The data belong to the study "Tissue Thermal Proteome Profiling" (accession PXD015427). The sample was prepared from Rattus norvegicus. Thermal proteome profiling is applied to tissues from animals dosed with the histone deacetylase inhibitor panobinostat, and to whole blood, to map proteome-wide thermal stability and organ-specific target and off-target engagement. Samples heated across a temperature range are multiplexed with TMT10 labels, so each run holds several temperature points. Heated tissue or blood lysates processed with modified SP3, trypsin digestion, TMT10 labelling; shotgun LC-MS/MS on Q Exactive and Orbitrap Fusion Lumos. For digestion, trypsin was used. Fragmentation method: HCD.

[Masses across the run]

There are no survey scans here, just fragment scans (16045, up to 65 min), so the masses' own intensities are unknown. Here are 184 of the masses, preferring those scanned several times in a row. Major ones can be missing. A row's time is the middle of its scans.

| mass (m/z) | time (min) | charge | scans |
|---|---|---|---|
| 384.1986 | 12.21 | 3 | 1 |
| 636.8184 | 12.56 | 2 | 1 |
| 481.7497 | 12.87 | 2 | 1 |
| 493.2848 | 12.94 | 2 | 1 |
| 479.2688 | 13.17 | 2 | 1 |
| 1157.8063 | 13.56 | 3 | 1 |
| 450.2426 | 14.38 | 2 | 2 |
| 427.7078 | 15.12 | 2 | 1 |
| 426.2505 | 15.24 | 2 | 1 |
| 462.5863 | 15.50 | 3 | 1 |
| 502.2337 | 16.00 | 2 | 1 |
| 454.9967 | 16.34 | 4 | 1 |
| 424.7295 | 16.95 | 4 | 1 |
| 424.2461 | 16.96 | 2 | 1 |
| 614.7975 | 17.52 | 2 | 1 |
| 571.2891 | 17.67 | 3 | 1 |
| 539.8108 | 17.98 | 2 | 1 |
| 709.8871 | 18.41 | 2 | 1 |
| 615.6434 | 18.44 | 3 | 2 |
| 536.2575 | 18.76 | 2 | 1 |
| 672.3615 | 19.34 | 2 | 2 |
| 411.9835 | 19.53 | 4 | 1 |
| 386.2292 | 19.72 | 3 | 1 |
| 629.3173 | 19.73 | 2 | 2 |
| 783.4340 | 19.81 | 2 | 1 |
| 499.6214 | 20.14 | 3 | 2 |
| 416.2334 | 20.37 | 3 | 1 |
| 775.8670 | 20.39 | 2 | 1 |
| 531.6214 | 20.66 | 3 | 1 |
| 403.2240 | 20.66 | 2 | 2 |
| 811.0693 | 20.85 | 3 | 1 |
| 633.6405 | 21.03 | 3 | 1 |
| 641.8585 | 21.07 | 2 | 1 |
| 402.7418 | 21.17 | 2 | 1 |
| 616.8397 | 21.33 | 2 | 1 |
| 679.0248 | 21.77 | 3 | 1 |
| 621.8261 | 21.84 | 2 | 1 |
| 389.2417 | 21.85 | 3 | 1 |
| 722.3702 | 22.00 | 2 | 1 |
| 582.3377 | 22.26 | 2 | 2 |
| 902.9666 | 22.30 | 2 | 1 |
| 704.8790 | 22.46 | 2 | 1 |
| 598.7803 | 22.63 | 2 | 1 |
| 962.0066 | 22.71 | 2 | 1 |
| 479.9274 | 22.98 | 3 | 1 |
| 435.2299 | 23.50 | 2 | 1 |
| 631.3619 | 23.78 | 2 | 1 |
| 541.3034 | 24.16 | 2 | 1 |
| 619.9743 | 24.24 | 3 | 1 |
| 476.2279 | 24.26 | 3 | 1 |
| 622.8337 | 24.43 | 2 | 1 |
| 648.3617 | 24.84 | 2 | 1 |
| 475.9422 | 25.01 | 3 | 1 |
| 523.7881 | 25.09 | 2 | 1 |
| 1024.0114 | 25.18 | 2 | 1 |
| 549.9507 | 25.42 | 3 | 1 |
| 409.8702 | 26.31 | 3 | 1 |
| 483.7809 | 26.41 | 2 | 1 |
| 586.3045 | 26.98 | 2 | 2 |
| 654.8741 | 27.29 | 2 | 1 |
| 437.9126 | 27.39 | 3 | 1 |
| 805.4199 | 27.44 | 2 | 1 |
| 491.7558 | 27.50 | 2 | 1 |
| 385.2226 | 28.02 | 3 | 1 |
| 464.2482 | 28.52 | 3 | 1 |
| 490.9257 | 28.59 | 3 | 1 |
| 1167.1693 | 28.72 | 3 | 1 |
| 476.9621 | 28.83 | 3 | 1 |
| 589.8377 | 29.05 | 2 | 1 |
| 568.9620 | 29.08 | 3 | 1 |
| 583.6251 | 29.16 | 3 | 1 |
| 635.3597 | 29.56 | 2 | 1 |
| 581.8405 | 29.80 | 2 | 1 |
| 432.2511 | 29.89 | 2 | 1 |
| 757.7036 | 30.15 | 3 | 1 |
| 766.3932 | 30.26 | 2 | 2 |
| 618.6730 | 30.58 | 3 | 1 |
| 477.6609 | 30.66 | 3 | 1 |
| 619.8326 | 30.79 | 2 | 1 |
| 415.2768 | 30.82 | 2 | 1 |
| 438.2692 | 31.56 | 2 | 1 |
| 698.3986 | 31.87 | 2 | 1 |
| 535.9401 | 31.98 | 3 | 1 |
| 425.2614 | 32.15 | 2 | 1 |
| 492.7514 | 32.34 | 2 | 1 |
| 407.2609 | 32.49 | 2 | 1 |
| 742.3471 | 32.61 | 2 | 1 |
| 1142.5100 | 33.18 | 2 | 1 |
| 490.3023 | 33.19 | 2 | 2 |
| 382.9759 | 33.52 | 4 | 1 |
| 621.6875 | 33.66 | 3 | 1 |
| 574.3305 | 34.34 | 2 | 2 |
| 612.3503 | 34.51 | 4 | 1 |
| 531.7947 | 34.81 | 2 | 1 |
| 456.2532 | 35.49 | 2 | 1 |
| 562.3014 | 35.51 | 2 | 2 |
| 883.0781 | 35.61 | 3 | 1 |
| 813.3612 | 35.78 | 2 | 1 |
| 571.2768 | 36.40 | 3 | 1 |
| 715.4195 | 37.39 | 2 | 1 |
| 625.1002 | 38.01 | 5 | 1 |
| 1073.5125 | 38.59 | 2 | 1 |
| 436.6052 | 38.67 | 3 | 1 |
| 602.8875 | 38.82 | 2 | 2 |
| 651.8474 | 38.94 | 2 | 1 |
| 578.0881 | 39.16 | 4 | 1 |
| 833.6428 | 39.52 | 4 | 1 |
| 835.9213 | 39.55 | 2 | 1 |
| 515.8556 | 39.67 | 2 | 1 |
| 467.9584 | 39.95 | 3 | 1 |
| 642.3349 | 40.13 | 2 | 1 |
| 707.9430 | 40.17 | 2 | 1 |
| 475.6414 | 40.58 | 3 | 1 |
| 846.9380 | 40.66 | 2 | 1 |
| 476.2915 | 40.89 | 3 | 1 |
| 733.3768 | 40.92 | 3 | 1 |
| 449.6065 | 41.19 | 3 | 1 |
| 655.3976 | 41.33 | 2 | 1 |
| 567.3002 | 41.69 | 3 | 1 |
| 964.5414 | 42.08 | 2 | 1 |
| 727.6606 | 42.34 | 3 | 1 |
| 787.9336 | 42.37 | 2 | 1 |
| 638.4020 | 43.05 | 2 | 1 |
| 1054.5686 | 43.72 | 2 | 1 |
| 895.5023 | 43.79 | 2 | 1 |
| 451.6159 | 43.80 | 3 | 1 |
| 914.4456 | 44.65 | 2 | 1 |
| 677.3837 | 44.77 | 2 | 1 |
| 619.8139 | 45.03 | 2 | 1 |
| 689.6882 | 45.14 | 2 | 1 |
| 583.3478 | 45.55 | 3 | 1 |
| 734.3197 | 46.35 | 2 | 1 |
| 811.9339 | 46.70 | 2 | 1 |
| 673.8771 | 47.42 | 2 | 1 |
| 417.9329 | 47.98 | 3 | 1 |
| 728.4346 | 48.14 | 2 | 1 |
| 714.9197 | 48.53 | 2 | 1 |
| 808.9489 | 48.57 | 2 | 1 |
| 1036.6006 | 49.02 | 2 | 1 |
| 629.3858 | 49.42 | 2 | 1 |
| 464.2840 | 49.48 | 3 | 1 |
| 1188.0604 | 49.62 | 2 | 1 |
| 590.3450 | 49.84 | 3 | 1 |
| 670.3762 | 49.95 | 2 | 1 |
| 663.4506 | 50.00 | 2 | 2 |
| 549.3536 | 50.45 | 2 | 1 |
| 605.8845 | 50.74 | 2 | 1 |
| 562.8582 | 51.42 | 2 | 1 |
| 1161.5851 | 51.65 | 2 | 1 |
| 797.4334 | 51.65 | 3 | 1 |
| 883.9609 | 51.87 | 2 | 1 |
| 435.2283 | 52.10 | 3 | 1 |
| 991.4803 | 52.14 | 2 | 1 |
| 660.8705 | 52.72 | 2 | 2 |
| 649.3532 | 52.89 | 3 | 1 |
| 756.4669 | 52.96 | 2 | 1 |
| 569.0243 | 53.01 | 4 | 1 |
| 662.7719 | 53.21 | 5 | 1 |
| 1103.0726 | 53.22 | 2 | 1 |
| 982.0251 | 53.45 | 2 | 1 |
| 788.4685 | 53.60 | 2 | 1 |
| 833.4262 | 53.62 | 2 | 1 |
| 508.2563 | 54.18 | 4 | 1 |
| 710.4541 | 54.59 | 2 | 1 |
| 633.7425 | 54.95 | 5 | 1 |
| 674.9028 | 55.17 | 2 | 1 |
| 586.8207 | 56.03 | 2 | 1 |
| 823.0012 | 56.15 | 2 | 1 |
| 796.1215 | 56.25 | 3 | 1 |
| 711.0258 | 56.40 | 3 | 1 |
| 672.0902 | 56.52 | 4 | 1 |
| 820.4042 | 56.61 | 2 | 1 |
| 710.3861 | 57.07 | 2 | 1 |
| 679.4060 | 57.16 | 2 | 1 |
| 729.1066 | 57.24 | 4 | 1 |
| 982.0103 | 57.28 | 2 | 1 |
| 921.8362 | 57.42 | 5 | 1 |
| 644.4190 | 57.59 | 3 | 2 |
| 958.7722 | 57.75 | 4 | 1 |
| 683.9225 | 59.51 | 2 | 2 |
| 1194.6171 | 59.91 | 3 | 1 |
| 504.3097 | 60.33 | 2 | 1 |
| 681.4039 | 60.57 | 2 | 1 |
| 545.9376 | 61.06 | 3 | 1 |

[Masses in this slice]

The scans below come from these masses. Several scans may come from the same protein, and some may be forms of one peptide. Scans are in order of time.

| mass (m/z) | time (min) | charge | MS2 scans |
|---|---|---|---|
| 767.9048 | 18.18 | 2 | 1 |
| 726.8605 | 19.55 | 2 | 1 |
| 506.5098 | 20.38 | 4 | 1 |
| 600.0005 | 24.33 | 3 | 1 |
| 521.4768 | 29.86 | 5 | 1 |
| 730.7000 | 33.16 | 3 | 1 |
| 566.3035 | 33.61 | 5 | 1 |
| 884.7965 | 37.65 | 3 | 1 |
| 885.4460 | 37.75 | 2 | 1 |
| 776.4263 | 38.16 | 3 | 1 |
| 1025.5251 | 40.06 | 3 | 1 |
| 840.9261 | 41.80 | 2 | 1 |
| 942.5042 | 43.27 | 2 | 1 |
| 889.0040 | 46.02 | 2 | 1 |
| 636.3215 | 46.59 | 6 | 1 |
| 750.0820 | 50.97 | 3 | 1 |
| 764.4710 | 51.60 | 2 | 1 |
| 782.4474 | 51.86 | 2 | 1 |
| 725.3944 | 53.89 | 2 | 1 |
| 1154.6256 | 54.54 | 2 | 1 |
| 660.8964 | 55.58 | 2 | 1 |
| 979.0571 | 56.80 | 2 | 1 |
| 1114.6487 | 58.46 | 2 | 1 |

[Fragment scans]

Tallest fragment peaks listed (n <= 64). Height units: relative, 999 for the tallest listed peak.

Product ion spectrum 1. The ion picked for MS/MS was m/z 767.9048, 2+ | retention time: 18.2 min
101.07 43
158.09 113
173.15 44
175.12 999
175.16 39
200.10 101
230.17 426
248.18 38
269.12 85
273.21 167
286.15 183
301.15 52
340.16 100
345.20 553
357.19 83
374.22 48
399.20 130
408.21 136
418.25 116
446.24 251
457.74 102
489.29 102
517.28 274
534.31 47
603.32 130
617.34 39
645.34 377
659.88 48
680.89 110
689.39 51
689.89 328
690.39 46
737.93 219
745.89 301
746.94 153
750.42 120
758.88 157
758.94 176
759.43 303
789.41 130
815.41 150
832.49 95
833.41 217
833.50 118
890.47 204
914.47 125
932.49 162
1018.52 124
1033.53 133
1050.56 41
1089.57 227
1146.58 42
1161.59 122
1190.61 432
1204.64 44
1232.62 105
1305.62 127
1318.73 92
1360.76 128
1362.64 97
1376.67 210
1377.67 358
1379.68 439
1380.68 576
Peak identities:
175.12	y1 +R
374.22	y3 +AQ
603.32	y5 +TQ
789.41	y7 +SV
890.47	y8 +T
1018.52	y9 +Q
1089.57	y10 +A
1190.61	y11 +T
345.20	b1 +(tmt)-D
446.24	b2 +T
517.28	b3 +A
645.34	b4 +Q
833.41	b6 +TS
932.49	b7 +V
1033.53	b8 +T
1161.59	b9 +Q
1232.62	b10 +A
158.09	y1-NH3
286.15	y2-NH3
357.19	y3-NH3
815.41	b6-H2O
914.47	b7-H2O
418.25	a2
489.29	a3
617.34	a4
200.10	internal AQ
301.15	internal TAQ
101.07	Q immonium
230.17	whole tag
Match: (tmt)-DTAQTSVTQAQR [99%]

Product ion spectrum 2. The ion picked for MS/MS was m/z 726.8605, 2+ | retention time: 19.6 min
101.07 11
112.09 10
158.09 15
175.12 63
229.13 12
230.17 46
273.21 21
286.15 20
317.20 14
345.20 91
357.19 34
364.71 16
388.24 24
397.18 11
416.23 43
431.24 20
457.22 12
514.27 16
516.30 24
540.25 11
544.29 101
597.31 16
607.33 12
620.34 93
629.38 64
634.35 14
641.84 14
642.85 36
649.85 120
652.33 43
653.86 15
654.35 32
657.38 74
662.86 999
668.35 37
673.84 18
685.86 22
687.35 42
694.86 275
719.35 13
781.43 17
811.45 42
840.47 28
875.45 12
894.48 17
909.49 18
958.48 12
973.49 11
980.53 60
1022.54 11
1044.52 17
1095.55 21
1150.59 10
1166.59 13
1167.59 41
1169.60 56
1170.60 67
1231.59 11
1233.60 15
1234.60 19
Peak identities:
175.12	y1 +R
431.24	y3 +QQ
345.20	b1 +(tmt)-D
416.23	b2 +A
544.29	b3 +Q
657.38	b4 +I
875.45	b6 +AM(ox)
158.09	y1-NH3
286.15	y2-NH3
514.27	y4-CH4SO
973.49	y8-CH4SO
1044.52	y9-CH4SO
811.45	b6-CH4SO
958.48	b7-CH4SO
317.20	a1
388.24	a2
516.30	a3
629.38	a4
694.86	p-CH4SO++
101.07	Q immonium
112.09	R-NH3 immonium
230.17	whole tag
Match: (tmt)-DAQIAM(ox)M(ox)QQR [99%]

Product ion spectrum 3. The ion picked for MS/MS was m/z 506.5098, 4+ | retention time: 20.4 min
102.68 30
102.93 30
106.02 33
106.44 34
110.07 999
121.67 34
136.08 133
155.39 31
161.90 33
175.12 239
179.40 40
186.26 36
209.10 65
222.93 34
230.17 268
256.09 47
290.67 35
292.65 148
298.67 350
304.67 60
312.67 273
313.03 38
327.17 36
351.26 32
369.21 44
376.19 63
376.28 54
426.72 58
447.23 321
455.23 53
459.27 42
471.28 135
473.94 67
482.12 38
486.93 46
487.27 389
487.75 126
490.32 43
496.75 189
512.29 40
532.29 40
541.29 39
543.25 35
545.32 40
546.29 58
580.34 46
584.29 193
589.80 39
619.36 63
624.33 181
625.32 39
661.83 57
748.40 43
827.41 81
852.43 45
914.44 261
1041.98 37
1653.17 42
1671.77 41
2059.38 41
Peak identities:
175.12	y1 +R
376.19	y3 +SN
447.23	y4 +A
584.29	y5 +H
292.65	y5++
827.41	y8 +GSV
914.44	y9 +S
487.27	b2 +(tmt)-QE
624.33	b3 +H
312.67	b3++
369.21	b4++ +L
852.43	b5 +N(deam)
426.72	b5++
455.23	b6++ +G
496.75	b7-H2O++
546.29	b8-H2O++
589.80	b9-H2O++
661.83	b11-H2O++
459.27	a2
209.10	internal HA
110.07	H immonium
230.17	whole tag
Match: (tmt)-QEHLN(deam)GTVSGSVHASNR [90%]

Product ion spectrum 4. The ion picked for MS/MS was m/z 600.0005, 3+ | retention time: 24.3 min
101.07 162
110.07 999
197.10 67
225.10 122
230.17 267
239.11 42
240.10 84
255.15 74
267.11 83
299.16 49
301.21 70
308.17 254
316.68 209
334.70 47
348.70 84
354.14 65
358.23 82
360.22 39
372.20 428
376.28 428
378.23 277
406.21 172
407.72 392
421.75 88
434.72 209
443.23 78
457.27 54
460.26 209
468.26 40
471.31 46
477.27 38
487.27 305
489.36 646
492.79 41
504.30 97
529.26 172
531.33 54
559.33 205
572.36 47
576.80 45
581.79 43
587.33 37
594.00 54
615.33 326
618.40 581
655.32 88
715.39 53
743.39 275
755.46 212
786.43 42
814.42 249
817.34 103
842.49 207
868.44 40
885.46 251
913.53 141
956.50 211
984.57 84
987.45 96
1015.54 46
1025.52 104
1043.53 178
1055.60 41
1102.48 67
Peak identities:
376.28	y1 +K(tmt)
489.36	y2 +L
618.40	y3 +E
755.46	y4 +H
378.23	y4++
842.49	y5 +S
421.75	y5++
913.53	y6 +A
457.27	y6++
984.57	y7 +A
492.79	y7++
1055.60	y8 +A
301.21	b1 +(tmt)-A
358.23	b2 +G
487.27	b3 +E
615.33	b4 +Q
743.39	b5 +Q
814.42	b6 +A
885.46	b7 +A
956.50	b8 +A
1043.53	b9 +S
655.32	b11++ +HE
868.44	b7-NH3
1025.52	b9-H2O
581.79	b10-H2O++
587.33	a4
715.39	a5
786.43	a6
1015.54	a9
594.00	p-H2O+++
197.10	internal SH-CO
225.10	internal SH
239.11	internal HE-CO
267.11	internal HE
354.14	internal SHE
101.07	Q immonium
110.07	H immonium
230.17	whole tag
Match: (tmt)-AGEQQAAASHELK(tmt) [99%]

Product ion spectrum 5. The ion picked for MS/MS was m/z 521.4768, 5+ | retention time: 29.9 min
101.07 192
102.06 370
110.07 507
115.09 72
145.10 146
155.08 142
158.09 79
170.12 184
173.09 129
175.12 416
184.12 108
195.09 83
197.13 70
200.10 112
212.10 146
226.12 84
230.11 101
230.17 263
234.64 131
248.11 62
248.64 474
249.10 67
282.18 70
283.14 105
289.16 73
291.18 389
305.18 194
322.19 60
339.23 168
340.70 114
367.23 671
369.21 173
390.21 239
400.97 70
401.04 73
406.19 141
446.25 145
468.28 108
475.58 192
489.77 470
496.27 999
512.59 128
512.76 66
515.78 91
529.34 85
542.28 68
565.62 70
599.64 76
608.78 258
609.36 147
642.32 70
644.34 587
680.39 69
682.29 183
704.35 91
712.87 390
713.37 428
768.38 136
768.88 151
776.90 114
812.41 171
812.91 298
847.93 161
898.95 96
Peak identities:
175.12	y1 +R
529.34	y4 +QLL
515.78	y8++
644.34	y11++ +GAE
712.87	y12++ +H
475.58	y12+++
776.90	y13++ +Q
812.41	y14++ +A
847.93	y15++ +A
565.62	y15+++
367.23	b1 +(tmt)-H
184.12	b1++
496.27	b2 +E
248.64	b2++
609.36	b3 +L
305.18	b3++
680.39	b4 +A
340.70	b4++
369.21	b5++ +G
158.09	y1-NH3
704.35	y12-NH3++
768.38	y13-NH3++
446.25	b7-H2O++
339.23	a1
468.28	a2
145.10	internal AT-CO
155.08	internal AT-H2O
173.09	internal AT
195.09	internal HG
200.10	internal AQ
212.10	internal GAT-H2O
230.11	internal GAT
101.07	Q immonium
102.06	E immonium
110.07	H immonium
230.17	whole tag
713.37	y12++ iso1
768.88	y13-NH3++ iso1
812.91	y14++ iso1
Match: (tmt)-HELAGATAAQHGAESEREQLLR [99%]

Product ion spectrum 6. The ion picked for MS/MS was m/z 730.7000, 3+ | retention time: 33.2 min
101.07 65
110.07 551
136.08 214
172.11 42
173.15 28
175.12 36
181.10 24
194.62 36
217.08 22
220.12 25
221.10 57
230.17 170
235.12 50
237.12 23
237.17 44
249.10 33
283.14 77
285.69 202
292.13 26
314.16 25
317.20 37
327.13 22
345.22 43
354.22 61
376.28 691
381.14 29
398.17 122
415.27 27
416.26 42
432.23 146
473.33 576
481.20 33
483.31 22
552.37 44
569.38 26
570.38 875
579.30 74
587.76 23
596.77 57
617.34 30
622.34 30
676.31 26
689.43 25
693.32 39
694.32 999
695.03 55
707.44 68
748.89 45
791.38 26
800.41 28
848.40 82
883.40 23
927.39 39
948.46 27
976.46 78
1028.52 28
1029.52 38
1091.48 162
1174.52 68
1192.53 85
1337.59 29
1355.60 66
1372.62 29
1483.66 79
Peak identities:
376.28	y1 +K(tmt)
473.33	y2 +P
237.17	y2++
570.38	y3 +P
285.69	y3++
707.44	y4 +H
354.22	y4++
748.89	y11++
317.20	b1 +(tmt)-S
432.23	b2 +D
579.30	b3 +F
694.32	b4 +D
791.38	b5 +P
848.40	b6 +G
976.46	b7 +Q
1091.48	b8 +D
1192.53	b9 +T
1355.60	b10 +Y
1483.66	b11 +Q
552.37	y3-H2O
689.43	y4-H2O
676.31	b4-H2O
1174.52	b9-H2O
1337.59	b10-H2O
948.46	a7
217.08	internal DT
235.12	internal HP
283.14	internal PGQ
292.13	internal YQ
398.17	internal DPGQ
101.07	Q immonium
110.07	H immonium
136.08	Y immonium
230.17	whole tag
Match: (tmt)-SDFDPGQDTYQHPPK(tmt) [99%]

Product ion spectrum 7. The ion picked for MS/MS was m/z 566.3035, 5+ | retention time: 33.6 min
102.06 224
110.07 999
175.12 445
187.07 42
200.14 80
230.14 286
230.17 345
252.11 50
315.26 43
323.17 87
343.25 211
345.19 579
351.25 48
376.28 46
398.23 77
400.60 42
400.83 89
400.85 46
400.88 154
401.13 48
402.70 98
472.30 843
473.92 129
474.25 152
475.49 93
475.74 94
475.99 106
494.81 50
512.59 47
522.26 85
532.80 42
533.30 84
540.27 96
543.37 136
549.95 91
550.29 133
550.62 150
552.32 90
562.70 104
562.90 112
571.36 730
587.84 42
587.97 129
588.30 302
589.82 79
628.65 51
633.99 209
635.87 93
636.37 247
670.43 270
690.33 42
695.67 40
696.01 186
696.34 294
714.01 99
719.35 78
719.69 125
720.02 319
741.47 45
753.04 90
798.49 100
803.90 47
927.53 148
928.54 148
Peak identities:
175.12	y1 +R
230.14	y3++ +QR
345.19	y5++ +TE
402.70	y6++ +D
473.92	y9+++ +EK(tmt)E
549.95	y11+++ +ID
587.97	y12+++ +N
695.67	y15+++ +GEH
719.35	y16+++ +A
343.25	b1 +(tmt)-I
472.30	b2 +E
571.36	b3 +V
670.43	b4 +V
741.47	b5 +A
798.49	b6 +G
927.53	b7 +E
532.80	b8++ +H
589.82	b9++ +N
315.26	a1
543.37	a3
187.07	internal GE
252.11	internal HN
102.06	E immonium
110.07	H immonium
230.17	whole tag
474.25	y9+++ iso1
533.30	b8++ iso1
550.29	y11+++ iso1
550.62	y11+++ iso2
588.30	y12+++ iso1
696.01	y15+++ iso1
696.34	y15+++ iso2
719.69	y16+++ iso1
720.02	y16+++ iso2
928.54	b7 iso1
Match: (tmt)-IEVVAGEHNIDEK(tmt)EDTEQRR with an M+2 precursor [99%]

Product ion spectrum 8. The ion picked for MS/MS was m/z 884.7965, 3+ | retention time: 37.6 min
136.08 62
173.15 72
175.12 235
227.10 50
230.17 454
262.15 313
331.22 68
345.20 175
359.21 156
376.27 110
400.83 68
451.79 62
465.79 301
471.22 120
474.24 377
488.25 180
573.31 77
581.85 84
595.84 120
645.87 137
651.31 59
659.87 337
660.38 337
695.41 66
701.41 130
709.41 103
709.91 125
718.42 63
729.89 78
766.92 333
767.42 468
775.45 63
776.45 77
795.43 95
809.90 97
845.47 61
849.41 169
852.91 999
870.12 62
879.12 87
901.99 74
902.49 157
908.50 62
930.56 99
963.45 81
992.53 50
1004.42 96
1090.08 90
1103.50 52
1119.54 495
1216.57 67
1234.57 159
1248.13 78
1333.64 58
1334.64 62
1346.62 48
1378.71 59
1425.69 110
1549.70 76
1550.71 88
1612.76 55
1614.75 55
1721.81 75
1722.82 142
Peak identities:
175.12	y1 +R
262.15	y2 +S
488.25	y4 +PE
651.31	y5 +Y
849.41	y7 +PT
963.45	y8 +N
1119.54	y10 +GV
1234.57	y11 +N(deam)
1333.64	y12 +V
1721.81	y15 +PYQ
359.21	b1 +(tmt)-E
474.24	b2 +D
573.31	b3 +V
930.56	b4 +K(tmt)
465.79	b4++
595.84	b6++ +PY
659.87	b7++ +Q
709.41	b8++ +V
766.92	b9++ +N(deam)
795.43	b10++ +G
901.99	b12++ +VN
471.22	y4-NH3
1216.57	y11-H2O
992.53	b14-NH3++
331.22	a1
227.10	internal PE
136.08	Y immonium
230.17	whole tag
660.38	b7++ iso1
709.91	b8++ iso1
767.42	b9++ iso1
902.49	b12++ iso1
1334.64	y12 iso1
1722.82	y15 iso1
Match: (tmt)-EDVK(tmt)PYQVN(deam)GVNPTYPESR with an M+1 precursor [90%]

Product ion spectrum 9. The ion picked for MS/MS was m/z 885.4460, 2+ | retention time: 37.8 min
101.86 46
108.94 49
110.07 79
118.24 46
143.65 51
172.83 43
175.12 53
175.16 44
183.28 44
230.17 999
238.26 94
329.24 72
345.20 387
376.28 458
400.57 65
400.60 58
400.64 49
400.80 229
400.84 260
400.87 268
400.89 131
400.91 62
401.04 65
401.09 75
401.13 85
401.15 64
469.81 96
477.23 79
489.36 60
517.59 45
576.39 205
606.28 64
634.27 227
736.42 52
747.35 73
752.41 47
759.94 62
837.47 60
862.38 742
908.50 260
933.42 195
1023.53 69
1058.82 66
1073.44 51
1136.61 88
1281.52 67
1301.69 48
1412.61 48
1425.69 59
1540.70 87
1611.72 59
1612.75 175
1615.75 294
Peak identities:
376.28	y1 +K(tmt)
489.36	y2 +I
576.39	y3 +S
736.42	y4 +C(cam)
837.47	y5 +T
908.50	y6 +A
1023.53	y7 +D
1136.61	y8 +L
1425.69	y10 +C(cam)E
345.20	b1 +(tmt)-N(deam)
634.27	b3 +C(cam)E
747.35	b4 +L
862.38	b5 +D
933.42	b6 +A
1281.52	b9 +TC(cam)S
477.23	a2
606.28	a3
230.17	whole tag
Match: (tmt)-N(deam)C(cam)ELDATC(cam)SIK(tmt) [99%]

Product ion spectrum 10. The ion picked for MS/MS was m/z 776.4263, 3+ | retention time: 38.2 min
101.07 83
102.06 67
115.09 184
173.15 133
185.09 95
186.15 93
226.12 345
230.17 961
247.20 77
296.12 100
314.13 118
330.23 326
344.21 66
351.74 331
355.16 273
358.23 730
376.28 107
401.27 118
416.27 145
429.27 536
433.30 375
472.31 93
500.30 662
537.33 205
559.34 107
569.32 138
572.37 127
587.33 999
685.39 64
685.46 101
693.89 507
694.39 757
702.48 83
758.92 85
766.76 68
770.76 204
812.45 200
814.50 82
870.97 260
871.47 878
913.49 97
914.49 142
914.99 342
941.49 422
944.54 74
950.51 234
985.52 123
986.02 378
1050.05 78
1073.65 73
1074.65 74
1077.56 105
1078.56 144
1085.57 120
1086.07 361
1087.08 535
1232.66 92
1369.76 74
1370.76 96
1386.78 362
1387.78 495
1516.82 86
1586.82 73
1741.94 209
Peak identities:
376.28	y1 +K(tmt)
433.30	y2 +G
702.48	y4 +LR
351.74	y4++
416.27	y5++ +E
1073.65	y7 +LE
537.33	y7++
1386.78	y10 +PSE
693.89	y10++
870.97	y13++ +PQE
914.49	y14++ +S
985.52	y16++ +AA
358.23	b1 +(tmt)-Q
429.27	b2 +A
500.30	b3 +A
587.33	b4 +S
812.45	b6 +PQ
941.49	b7 +E
572.37	y3-NH3
685.46	y4-NH3
814.50	y5-NH3
1369.76	y10-NH3
685.39	y10-NH3++
569.32	b4-H2O
330.23	a1
401.27	a2
472.31	a3
559.34	a4
913.49	a7
770.76	p-NH3+++
185.09	internal SP
226.12	internal PQ
296.12	internal EPS-H2O
314.13	internal EPS
355.16	internal PQE
101.07	Q immonium
102.06	E immonium
230.17	whole tag
694.39	y10++ iso1
1074.65	y7 iso1
1370.76	y10-NH3 iso1
1387.78	y10 iso1
Match: (tmt)-QAASPQEPSELEELRGK(tmt) [99%]

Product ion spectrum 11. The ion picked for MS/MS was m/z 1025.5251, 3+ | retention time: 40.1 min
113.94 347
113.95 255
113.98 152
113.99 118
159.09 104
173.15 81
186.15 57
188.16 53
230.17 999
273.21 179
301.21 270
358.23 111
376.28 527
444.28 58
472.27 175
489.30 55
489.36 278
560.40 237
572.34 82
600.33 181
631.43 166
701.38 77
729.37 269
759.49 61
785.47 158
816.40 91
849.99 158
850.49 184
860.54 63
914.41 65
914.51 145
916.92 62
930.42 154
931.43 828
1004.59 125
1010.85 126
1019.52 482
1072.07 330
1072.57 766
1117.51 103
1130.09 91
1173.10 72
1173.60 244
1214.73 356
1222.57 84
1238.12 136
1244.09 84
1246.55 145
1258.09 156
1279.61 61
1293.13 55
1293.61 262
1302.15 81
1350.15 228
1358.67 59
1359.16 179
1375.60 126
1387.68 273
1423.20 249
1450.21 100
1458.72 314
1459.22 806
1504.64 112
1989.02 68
Peak identities:
376.28	y1 +K(tmt)
489.36	y2 +L
560.40	y3 +A
631.43	y4 +A
759.49	y5 +Q
860.54	y6 +T
1004.59	y8 +GS
1214.73	y10 +PL
785.47	y13++ +QAR
849.99	y14++ +E
914.51	y15++ +E
1072.07	y17++ +WE
1173.10	y19++ +SD
1358.67	y22++ +NQE
301.21	b1 +(tmt)-A
358.23	b2 +G
472.27	b3 +N
600.33	b4 +Q
729.37	b5 +E
816.40	b6 +S
931.43	b7 +D
1117.51	b8 +W
1246.55	b9 +E
1375.60	b10 +E
1504.64	b11 +E
930.42	b14++ +QAR
1350.15	y22-NH3++
914.41	b7-NH3
273.21	a1
444.28	a3
572.34	a4
701.38	a5
1019.52	p-NH3+++
159.09	W immonium
230.17	whole tag
850.49	y14++ iso1
1072.57	y17++ iso1
1173.60	y19++ iso1
1359.16	y22++ iso1
Match: (tmt)-AGNQESDWEEEQARPLGSTQAALK(tmt) with an M+1 precursor [99%]

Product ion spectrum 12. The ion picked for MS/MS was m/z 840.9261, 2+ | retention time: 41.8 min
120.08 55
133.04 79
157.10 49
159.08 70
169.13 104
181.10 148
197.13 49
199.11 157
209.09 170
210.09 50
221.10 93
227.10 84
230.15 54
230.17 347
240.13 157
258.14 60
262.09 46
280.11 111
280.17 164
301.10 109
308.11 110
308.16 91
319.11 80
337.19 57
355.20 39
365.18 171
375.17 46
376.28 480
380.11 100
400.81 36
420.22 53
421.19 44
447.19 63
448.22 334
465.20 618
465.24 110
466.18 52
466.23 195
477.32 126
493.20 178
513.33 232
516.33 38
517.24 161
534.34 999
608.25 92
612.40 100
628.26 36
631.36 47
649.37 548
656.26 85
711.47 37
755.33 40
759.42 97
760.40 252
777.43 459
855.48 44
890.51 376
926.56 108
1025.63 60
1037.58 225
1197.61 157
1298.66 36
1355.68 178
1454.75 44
Peak identities:
376.28	y1 +K(tmt)
477.32	y2 +T
534.34	y3 +G
649.37	y4 +D
777.43	y5 +Q
890.51	y6 +L
1037.58	y7 +F
1197.61	y8 +C(cam)
1298.66	y9 +T
1355.68	y10 +G
1454.75	y11 +V
227.10	b2 +EP
516.33	y3-H2O
631.36	y4-H2O
759.42	y5-H2O
760.40	y5-NH3
209.09	b2-H2O
308.16	b3-H2O
365.18	b4-H2O
466.23	b5-H2O
199.11	a2
157.10	internal VG
159.08	internal GT
169.13	internal PV-CO
197.13	internal PV
240.13	internal VGT-H2O
258.14	internal VGT
262.09	internal TC(cam)
280.11	internal C(cam)F-CO
301.10	internal GTC(cam)-H2O
308.11	internal C(cam)F
319.11	internal GTC(cam)
355.20	internal PVGT
421.19	internal C(cam)FL
466.18	internal GTC(cam)F
120.08	F immonium
133.04	C(cam) immonium
230.17	whole tag
Match: EPVGTC(cam)FLQDGTK(tmt) [99%]

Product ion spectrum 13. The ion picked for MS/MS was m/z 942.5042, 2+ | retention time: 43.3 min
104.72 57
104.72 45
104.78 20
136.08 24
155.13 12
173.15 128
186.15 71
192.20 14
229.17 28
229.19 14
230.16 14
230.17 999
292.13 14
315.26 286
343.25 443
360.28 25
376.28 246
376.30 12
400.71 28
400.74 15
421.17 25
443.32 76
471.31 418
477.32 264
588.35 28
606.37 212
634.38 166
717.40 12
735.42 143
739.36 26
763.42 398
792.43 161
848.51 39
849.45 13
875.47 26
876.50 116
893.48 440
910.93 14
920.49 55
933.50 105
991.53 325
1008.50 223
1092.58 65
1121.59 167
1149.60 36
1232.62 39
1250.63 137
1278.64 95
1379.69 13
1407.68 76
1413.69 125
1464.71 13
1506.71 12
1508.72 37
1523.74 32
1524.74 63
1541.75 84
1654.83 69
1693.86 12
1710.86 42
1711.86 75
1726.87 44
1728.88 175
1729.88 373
Peak identities:
376.28	y1 +K(tmt)
477.32	y2 +T
606.37	y3 +E
792.43	y5 +GE
893.48	y6 +T
1008.50	y7 +D
1121.59	y8 +I
1250.63	y9 +E
1413.69	y10 +Y
1541.75	y11 +Q
343.25	b1 +(tmt)-L
471.31	b2 +Q
634.38	b3 +Y
763.42	b4 +E
876.50	b5 +I
991.53	b6 +D
1092.58	b7 +T
1149.60	b8 +G
1278.64	b9 +E
1407.68	b10 +E
1508.72	b11 +T
588.35	y3-H2O
717.40	y4-H2O
875.47	y6-H2O
1232.62	y9-H2O
1523.74	y11-H2O
1524.74	y11-NH3
315.26	a1
443.32	a2
735.42	a4
848.51	a5
1379.69	a10
933.50	p-H2O++
292.13	internal QY
421.17	internal QYE
136.08	Y immonium
230.17	whole tag
Match: (tmt)-LQYEIDTGEETK(tmt) [99%]

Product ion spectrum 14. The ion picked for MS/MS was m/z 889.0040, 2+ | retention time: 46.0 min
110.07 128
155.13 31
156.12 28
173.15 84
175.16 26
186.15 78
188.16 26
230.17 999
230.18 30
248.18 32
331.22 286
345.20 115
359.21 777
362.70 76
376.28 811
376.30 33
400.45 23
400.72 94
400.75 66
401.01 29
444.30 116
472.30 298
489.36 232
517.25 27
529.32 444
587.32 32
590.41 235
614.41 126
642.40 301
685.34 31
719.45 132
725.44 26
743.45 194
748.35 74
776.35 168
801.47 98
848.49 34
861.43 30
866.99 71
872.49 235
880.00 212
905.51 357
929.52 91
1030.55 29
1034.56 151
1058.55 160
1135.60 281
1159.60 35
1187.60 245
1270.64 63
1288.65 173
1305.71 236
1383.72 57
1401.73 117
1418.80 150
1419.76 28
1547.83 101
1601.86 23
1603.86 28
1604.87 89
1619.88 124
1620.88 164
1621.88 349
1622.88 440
Peak identities:
376.28	y1 +K(tmt)
489.36	y2 +I
590.41	y3 +T
719.45	y4 +E
848.49	y5 +E
905.51	y6 +G
1034.56	y7 +E
1135.60	y8 +T
1305.71	y10 +GL
1418.80	y11 +L
359.21	b1 +(tmt)-E
472.30	b2 +L
529.32	b3 +G
642.40	b4 +L
743.45	b5 +T
872.49	b6 +E
929.52	b7 +G
1058.55	b8 +E
1187.60	b9 +E
1288.65	b10 +T
1401.73	b11 +I
725.44	b5-H2O
1270.64	b10-H2O
1383.72	b11-H2O
331.22	a1
444.30	a2
614.41	a4
1159.60	a9
880.00	p-H2O++
230.17	whole tag
Match: (tmt)-ELGLTEGEETIK(tmt) [99%]

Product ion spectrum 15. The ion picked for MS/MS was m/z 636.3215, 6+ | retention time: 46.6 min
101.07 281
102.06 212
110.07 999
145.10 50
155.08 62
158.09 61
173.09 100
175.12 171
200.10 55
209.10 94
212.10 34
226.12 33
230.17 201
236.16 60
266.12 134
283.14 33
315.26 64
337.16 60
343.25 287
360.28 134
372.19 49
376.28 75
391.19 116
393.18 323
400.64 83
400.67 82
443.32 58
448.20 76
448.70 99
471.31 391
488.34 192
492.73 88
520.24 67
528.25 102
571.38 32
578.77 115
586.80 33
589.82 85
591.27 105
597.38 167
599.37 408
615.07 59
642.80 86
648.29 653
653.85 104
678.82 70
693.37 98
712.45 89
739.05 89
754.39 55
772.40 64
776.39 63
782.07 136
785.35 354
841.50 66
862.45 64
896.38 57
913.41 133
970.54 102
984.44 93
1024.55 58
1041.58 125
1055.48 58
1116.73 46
Peak identities:
175.12	y1 +R
391.19	y3 +SE
520.24	y4 +E
591.27	y5 +A
648.29	y6 +G
785.35	y7 +H
393.18	y7++
913.41	y8 +Q
984.44	y9 +A
492.73	y9++
1055.48	y10 +A
528.25	y10++
578.77	y11++ +T
642.80	y13++ +GA
343.25	b1 +(tmt)-L
471.31	b2 +Q
599.37	b3 +Q
712.45	b4 +L
841.50	b5 +E
970.54	b6 +E
1041.58	b7 +A
589.82	b8++ +H
653.85	b9++ +Q
158.09	y1-NH3
896.38	y8-NH3
448.20	y8-H2O++
448.70	y8-NH3++
1024.55	b7-NH3
315.26	a1
443.32	a2
571.38	a3
145.10	internal AT-CO
155.08	internal AT-H2O
173.09	internal AT
200.10	internal QA
209.10	internal AH
266.12	internal HQ
337.16	internal AHQ
372.19	internal TAAQ
101.07	Q immonium
102.06	E immonium
110.07	H immonium
230.17	whole tag
Match: (tmt)-LQQLEEAHQAETEALRHELAGATAAQHGAESER with an M+2 precursor [85%] or (tmt)-LQQLEEAHQ(deam)AETEALRHELAGATAAQHGAESER with an M+1 precursor [15%]
Either deamidation, or the instrument picked a heavier isotope.

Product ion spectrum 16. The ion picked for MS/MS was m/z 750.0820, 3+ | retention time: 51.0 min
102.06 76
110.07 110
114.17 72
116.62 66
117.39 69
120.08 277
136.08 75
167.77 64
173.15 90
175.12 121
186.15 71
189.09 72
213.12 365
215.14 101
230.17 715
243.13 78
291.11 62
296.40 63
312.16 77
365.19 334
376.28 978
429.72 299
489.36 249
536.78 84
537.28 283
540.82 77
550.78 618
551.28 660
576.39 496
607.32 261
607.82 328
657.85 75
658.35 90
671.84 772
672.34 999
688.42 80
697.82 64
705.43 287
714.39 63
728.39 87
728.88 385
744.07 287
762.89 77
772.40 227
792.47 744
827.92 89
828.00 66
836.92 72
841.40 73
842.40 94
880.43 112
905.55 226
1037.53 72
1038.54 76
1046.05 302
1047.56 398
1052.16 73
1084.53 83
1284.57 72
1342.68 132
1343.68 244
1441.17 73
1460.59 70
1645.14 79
Peak identities:
376.28	y1 +K(tmt)
489.36	y2 +L
576.39	y3 +S
705.43	y4 +E
792.47	y5 +S
905.55	y6 +L
365.19	b4++
429.72	b5++ +E
550.78	b7++ +LE
607.32	b8++ +L
1342.68	b9 +E
671.84	b9++
728.39	b10++ +L
841.40	b5-NH3
762.89	b11-H2O++
827.92	b12-NH3++
744.07	p-NH3+++
215.14	internal EL-CO
243.13	internal EL
102.06	E immonium
230.17	whole tag
551.28	b7++ iso1
607.82	b8++ iso1
672.34	b9++ iso1
842.40	b5-NH3 iso1
1343.68	b9 iso1
Match: (tmt)-NNRDELELELSESLK(tmt) with an M+1 precursor [99%]

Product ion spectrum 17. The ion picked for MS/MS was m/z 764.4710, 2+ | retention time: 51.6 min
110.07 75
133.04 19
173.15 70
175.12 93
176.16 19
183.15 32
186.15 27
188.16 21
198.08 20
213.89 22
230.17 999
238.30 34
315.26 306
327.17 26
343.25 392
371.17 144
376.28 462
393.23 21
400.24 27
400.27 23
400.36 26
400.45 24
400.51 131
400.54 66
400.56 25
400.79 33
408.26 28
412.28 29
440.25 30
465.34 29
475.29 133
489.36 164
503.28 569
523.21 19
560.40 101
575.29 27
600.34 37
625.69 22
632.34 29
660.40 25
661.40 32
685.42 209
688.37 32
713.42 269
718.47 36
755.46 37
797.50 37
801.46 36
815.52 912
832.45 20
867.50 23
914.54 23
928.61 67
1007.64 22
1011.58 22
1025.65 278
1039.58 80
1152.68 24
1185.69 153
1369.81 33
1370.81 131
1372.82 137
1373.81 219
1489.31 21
Peak identities:
376.28	y1 +K(tmt)
489.36	y2 +L
560.40	y3 +A
718.47	y5 +GT
815.52	y6 +P
408.26	y6++
928.61	y7 +L
1025.65	y8 +P
1185.69	y9 +C(cam)
343.25	b1 +(tmt)-I
503.28	b2 +C(cam)
600.34	b3 +P
713.42	b4 +L
867.50	b6 +PG
1039.58	b8 +TA
797.50	y6-H2O
1007.64	y8-H2O
315.26	a1
475.29	a2
685.42	a4
1011.58	a8
755.46	p-H2O++
327.17	internal PGTA
371.17	internal C(cam)PL
440.25	internal PGTAL
133.04	C(cam) immonium
230.17	whole tag
Match: (tmt)-IC(cam)PLPGTALK(tmt) [99%]

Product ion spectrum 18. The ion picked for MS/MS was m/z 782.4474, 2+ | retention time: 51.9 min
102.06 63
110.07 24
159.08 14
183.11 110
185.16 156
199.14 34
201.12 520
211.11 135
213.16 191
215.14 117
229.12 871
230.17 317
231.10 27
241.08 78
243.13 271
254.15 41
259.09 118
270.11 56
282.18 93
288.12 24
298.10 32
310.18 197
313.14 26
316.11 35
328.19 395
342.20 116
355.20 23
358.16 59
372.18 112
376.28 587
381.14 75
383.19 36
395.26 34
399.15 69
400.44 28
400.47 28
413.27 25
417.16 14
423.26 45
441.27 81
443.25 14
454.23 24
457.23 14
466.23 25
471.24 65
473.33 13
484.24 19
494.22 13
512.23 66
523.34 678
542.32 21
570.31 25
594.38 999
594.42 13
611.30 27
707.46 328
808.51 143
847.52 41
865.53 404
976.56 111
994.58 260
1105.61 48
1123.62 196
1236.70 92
Peak identities:
376.28	y1 +K(tmt)
523.34	y2 +F
594.38	y3 +A
707.46	y4 +I
808.51	y5 +T
865.53	y6 +G
994.58	y7 +E
1123.62	y8 +E
1236.70	y9 +L
229.12	b2 +EV
328.19	b3 +V
441.27	b4 +L
570.31	b5 +E
847.52	y6-H2O
976.56	y7-H2O
1105.61	y8-H2O
211.11	b2-H2O
310.18	b3-H2O
423.26	b4-H2O
102.06	a1
201.12	a2
413.27	a4
542.32	a5
159.08	internal GT
185.16	internal VL-CO
199.14	internal VV
213.16	internal VL
215.14	internal TI
231.10	internal EE-CO
241.08	internal EE-H2O
243.13	internal LE
259.09	internal EE
270.11	internal EGT-H2O
288.12	internal EGT
298.10	internal EEG-H2O
316.11	internal EEG
342.20	internal VLE
372.18	internal LEE
417.16	internal EEGT
471.24	internal VLEE
230.17	whole tag
Match: EVVLEEGTIAFK(tmt) [99%]

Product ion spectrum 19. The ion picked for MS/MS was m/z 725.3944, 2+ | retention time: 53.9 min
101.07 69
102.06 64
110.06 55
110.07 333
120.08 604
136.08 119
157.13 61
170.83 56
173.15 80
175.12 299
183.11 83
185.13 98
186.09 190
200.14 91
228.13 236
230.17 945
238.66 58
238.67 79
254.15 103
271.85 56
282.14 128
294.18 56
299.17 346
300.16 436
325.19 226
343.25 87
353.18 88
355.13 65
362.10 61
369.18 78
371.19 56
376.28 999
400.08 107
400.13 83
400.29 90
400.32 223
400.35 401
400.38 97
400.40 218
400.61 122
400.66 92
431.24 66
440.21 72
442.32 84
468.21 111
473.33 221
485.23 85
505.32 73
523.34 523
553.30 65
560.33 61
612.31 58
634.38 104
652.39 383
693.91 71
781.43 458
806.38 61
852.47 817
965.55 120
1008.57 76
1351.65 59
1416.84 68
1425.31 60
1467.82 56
Peak identities:
376.28	y1 +K(tmt)
523.34	y2 +F
652.39	y3 +E
781.43	y4 +E
852.47	y5 +A
965.55	y6 +L
300.16	b3 +ADI
371.19	b4 +A
485.23	b5 +N
634.38	y3-H2O
282.14	b3-H2O
353.18	b4-H2O
468.21	b5-NH3
157.13	internal IA-CO
185.13	internal IA
186.09	internal AN
200.14	internal NL-CO
228.13	internal NL
299.17	internal IAN
102.06	E immonium
120.08	F immonium
230.17	whole tag
Match: ADIANLAEEFK(tmt) [99%]

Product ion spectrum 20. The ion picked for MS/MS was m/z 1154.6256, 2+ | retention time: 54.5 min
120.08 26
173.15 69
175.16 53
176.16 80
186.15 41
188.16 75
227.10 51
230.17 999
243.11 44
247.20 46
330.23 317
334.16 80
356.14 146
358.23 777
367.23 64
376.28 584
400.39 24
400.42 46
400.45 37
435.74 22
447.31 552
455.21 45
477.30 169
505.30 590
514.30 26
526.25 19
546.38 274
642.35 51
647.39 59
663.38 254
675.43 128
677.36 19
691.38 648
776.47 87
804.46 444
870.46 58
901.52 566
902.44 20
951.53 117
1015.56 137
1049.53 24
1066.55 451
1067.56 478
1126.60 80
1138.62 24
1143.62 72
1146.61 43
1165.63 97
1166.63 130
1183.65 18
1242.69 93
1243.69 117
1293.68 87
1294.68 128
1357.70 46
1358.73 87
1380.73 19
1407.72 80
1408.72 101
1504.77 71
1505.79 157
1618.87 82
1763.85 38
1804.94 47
Peak identities:
376.28	y1 +K(tmt)
447.31	y2 +A
546.38	y3 +V
675.43	y4 +E
901.52	y6 +PE
1015.56	y7 +N
1143.62	y8 +Q
1242.69	y9 +V
1357.70	y10 +D
358.23	b1 +(tmt)-Q
505.30	b2 +F
691.38	b3 +W
804.46	b4 +I
951.53	b5 +F
1066.55	b6 +D
1165.63	b7 +V
1293.68	b8 +Q
1407.72	b9 +N
1504.77	b10 +P
1126.60	y8-NH3
1049.53	b6-NH3
330.23	a1
477.30	a2
663.38	a3
776.47	a4
227.10	internal PE
243.11	internal QN
334.16	internal FW
356.14	internal PEE
455.21	internal PEEV
526.25	internal PEEVA
120.08	F immonium
230.17	whole tag
1067.56	b6 iso1
1166.63	b7 iso1
1243.69	y9 iso1
1294.68	b8 iso1
1408.72	b9 iso1
Match: (tmt)-QFWIFDVQNPEEVAK(tmt) [99%]

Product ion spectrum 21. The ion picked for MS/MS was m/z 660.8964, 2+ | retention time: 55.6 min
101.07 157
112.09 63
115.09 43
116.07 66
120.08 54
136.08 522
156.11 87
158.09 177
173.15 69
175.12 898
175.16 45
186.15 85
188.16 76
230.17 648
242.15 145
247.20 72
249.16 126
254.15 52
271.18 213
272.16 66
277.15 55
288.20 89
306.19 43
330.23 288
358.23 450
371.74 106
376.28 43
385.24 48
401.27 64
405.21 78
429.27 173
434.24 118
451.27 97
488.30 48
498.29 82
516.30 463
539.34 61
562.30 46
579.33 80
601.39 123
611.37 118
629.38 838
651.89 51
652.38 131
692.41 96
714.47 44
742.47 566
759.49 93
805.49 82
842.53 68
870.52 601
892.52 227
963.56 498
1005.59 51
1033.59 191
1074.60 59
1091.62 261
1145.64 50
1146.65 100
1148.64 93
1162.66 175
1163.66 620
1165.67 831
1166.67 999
Peak identities:
175.12	y1 +R
288.20	y2 +L
451.27	y3 +Y
579.33	y4 +Q
692.41	y5 +L
805.49	y6 +I
892.52	y7 +S
963.56	y8 +A
358.23	b1 +(tmt)-Q
429.27	b2 +A
516.30	b3 +S
629.38	b4 +I
742.47	b5 +L
870.52	b6 +Q
1033.59	b7 +Y
158.09	y1-NH3
271.18	y2-NH3
434.24	y3-NH3
562.30	y4-NH3
498.29	b3-H2O
611.37	b4-H2O
330.23	a1
401.27	a2
488.30	a3
601.39	a4
714.47	a5
842.53	a6
1005.59	a7
651.89	p-H2O++
652.38	p-NH3++
242.15	internal LQ
249.16	internal YL-CO
254.15	internal ASI-H2O
272.16	internal ASI
277.15	internal YL
385.24	internal ASIL
405.21	internal LQY
101.07	Q immonium
112.09	R-NH3 immonium
136.08	Y immonium
230.17	whole tag
Match: (tmt)-QASILQYLR [99%]

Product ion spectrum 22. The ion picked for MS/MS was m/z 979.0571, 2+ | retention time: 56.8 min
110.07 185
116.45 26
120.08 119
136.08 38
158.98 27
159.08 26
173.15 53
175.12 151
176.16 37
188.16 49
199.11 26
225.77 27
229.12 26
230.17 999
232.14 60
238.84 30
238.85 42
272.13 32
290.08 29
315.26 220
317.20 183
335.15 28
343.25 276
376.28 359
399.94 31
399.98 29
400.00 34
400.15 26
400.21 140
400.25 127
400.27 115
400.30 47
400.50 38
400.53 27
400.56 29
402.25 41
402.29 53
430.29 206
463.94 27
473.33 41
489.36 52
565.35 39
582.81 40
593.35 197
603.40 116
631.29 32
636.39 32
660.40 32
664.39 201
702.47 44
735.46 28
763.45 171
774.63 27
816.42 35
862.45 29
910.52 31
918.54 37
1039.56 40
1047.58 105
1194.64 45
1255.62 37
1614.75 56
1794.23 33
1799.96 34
Peak identities:
376.28	y1 +K(tmt)
489.36	y2 +L
603.40	y3 +N
702.47	y4 +V
918.54	y6 +SE
1047.58	y7 +E
1194.64	y8 +F
317.20	b1 +(tmt)-S
430.29	b2 +I
593.35	b3 +Y
664.39	b4 +A
763.45	b5 +V
910.52	b6 +F
1039.56	b7 +E
1255.62	b9 +SE
402.29	a2
565.35	a3
636.39	a4
735.46	a5
120.08	F immonium
136.08	Y immonium
230.17	whole tag
Match: (tmt)-SIYAVFESEVNLK(tmt) [99%]

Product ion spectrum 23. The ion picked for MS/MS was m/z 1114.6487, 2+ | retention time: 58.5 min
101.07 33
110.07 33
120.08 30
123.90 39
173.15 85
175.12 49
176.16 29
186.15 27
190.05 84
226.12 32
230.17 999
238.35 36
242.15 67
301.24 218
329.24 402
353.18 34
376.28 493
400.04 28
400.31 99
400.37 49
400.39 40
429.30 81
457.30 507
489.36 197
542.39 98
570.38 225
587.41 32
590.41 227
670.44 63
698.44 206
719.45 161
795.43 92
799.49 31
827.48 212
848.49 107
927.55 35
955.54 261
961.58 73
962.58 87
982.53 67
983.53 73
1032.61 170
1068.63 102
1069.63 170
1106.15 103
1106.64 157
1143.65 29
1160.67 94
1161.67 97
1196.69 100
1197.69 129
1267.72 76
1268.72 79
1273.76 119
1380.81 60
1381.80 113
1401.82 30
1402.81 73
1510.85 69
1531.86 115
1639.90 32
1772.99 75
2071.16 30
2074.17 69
Peak identities:
376.28	y1 +K(tmt)
489.36	y2 +L
590.41	y3 +T
719.45	y4 +E
848.49	y5 +E
961.58	y6 +L
1032.61	y7 +A
1160.67	y8 +Q
1273.76	y9 +L
1401.82	y10 +Q
329.24	b1 +(tmt)-V
457.30	b2 +Q
570.38	b3 +L
698.44	b4 +Q
827.48	b5 +E
955.54	b6 +Q
1068.63	b7 +L
1196.69	b8 +Q
1267.72	b9 +A
1380.81	b10 +L
1143.65	y8-NH3
301.24	a1
429.30	a2
542.39	a3
670.44	a4
799.49	a5
927.55	a6
242.15	internal QL
101.07	Q immonium
230.17	whole tag
962.58	y6 iso1
1161.67	y8 iso1
1197.69	b8 iso1
1268.72	b9 iso1
Match: (tmt)-VQLQEQLQALEETLK(tmt) [99%]

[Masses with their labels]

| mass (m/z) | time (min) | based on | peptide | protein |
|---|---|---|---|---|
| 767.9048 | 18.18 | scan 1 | (tmt)-DTAQTSVTQAQR | Numa1 |
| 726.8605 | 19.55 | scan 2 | (tmt)-DAQIAM(ox)M(ox)QQR | Numa1 |
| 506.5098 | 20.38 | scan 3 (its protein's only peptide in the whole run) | (tmt)-QEHLN(deam)GTVSGSVHASNR | Ube2q2l (rests on one peptide) |
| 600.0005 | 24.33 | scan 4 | (tmt)-AGEQQAAASHELK(tmt) | Numa1 |
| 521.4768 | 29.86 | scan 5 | (tmt)-HELAGATAAQHGAESEREQLLR | Numa1 |
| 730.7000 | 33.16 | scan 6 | (tmt)-SDFDPGQDTYQHPPK(tmt) | Aco2 |
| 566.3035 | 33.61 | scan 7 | (tmt)-IEVVAGEHNIDEK(tmt)EDTEQRR with an M+2 precursor | F9 |
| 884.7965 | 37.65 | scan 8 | (tmt)-EDVK(tmt)PYQVN(deam)GVNPTYPESR with an M+1 precursor | Ets1 |
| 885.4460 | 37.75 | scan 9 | (tmt)-N(deam)C(cam)ELDATC(cam)SIK(tmt) | F9 |
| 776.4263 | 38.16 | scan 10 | (tmt)-QAASPQEPSELEELRGK(tmt) | Numa1 |
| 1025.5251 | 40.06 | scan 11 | (tmt)-AGNQESDWEEEQARPLGSTQAALK(tmt) with an M+1 precursor | Numa1 |
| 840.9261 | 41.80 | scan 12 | EPVGTC(cam)FLQDGTK(tmt) | Itgav |
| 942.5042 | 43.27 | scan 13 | (tmt)-LQYEIDTGEETK(tmt) | Hspa14 |
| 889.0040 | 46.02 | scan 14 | (tmt)-ELGLTEGEETIK(tmt) | Syne2 |
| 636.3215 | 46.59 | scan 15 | (tmt)-LQQLEEAHQAETEALRHELAGATAAQHGAESER with an M+2 precursor | Numa1 |
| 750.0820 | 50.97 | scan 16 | (tmt)-NNRDELELELSESLK(tmt) with an M+1 precursor | Numa1 |
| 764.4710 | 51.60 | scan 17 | (tmt)-IC(cam)PLPGTALK(tmt) | Itgav |
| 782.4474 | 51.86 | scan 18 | EVVLEEGTIAFK(tmt) | Cd36 |
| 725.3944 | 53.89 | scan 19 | ADIANLAEEFK(tmt) | Aco2 |
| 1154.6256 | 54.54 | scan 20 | (tmt)-QFWIFDVQNPEEVAK(tmt) | Cd36 |
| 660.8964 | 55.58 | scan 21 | (tmt)-QASILQYLR | F9 |
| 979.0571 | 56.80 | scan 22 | (tmt)-SIYAVFESEVNLK(tmt) | Cd36 |
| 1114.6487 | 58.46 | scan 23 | (tmt)-VQLQEQLQALEETLK(tmt) | Numa1 |

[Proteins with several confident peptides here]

- Scans 1, 2, 4, 5, 10, 11, 15, 16 and 23: 9 peptides of Nuclear mitotic apparatus protein 1 (Numa1, F1LW91). These scans cover residues 226-240, 246-255, 266-282, 626-637, 692-706, 765-802, 915-927 and 932-955 of its 2106 residues.
- Scans 6 and 19: 2 peptides of Aconitate hydratase, mitochondrial (Aco2, Q9ER34). These scans cover residues 313-323 and 535-549 of its 780 residues.
- Scans 7, 9 and 21: 3 peptides of Coagulation factor IX (F9, P16296). These scans cover residues 120-130, 276-295 and 366-374 of its 462 residues.
- Scans 12 and 17: 2 peptides of Integrin subunit alpha V (Itgav, F1LZX9). These scans cover residues 153-165 and 490-499 of its 1043 residues.
- Scans 18, 20 and 22: 3 peptides of Platelet glycoprotein 4 (Cd36, Q07969). These scans cover residues 41-52, 64-78 and 274-286 of its 472 residues.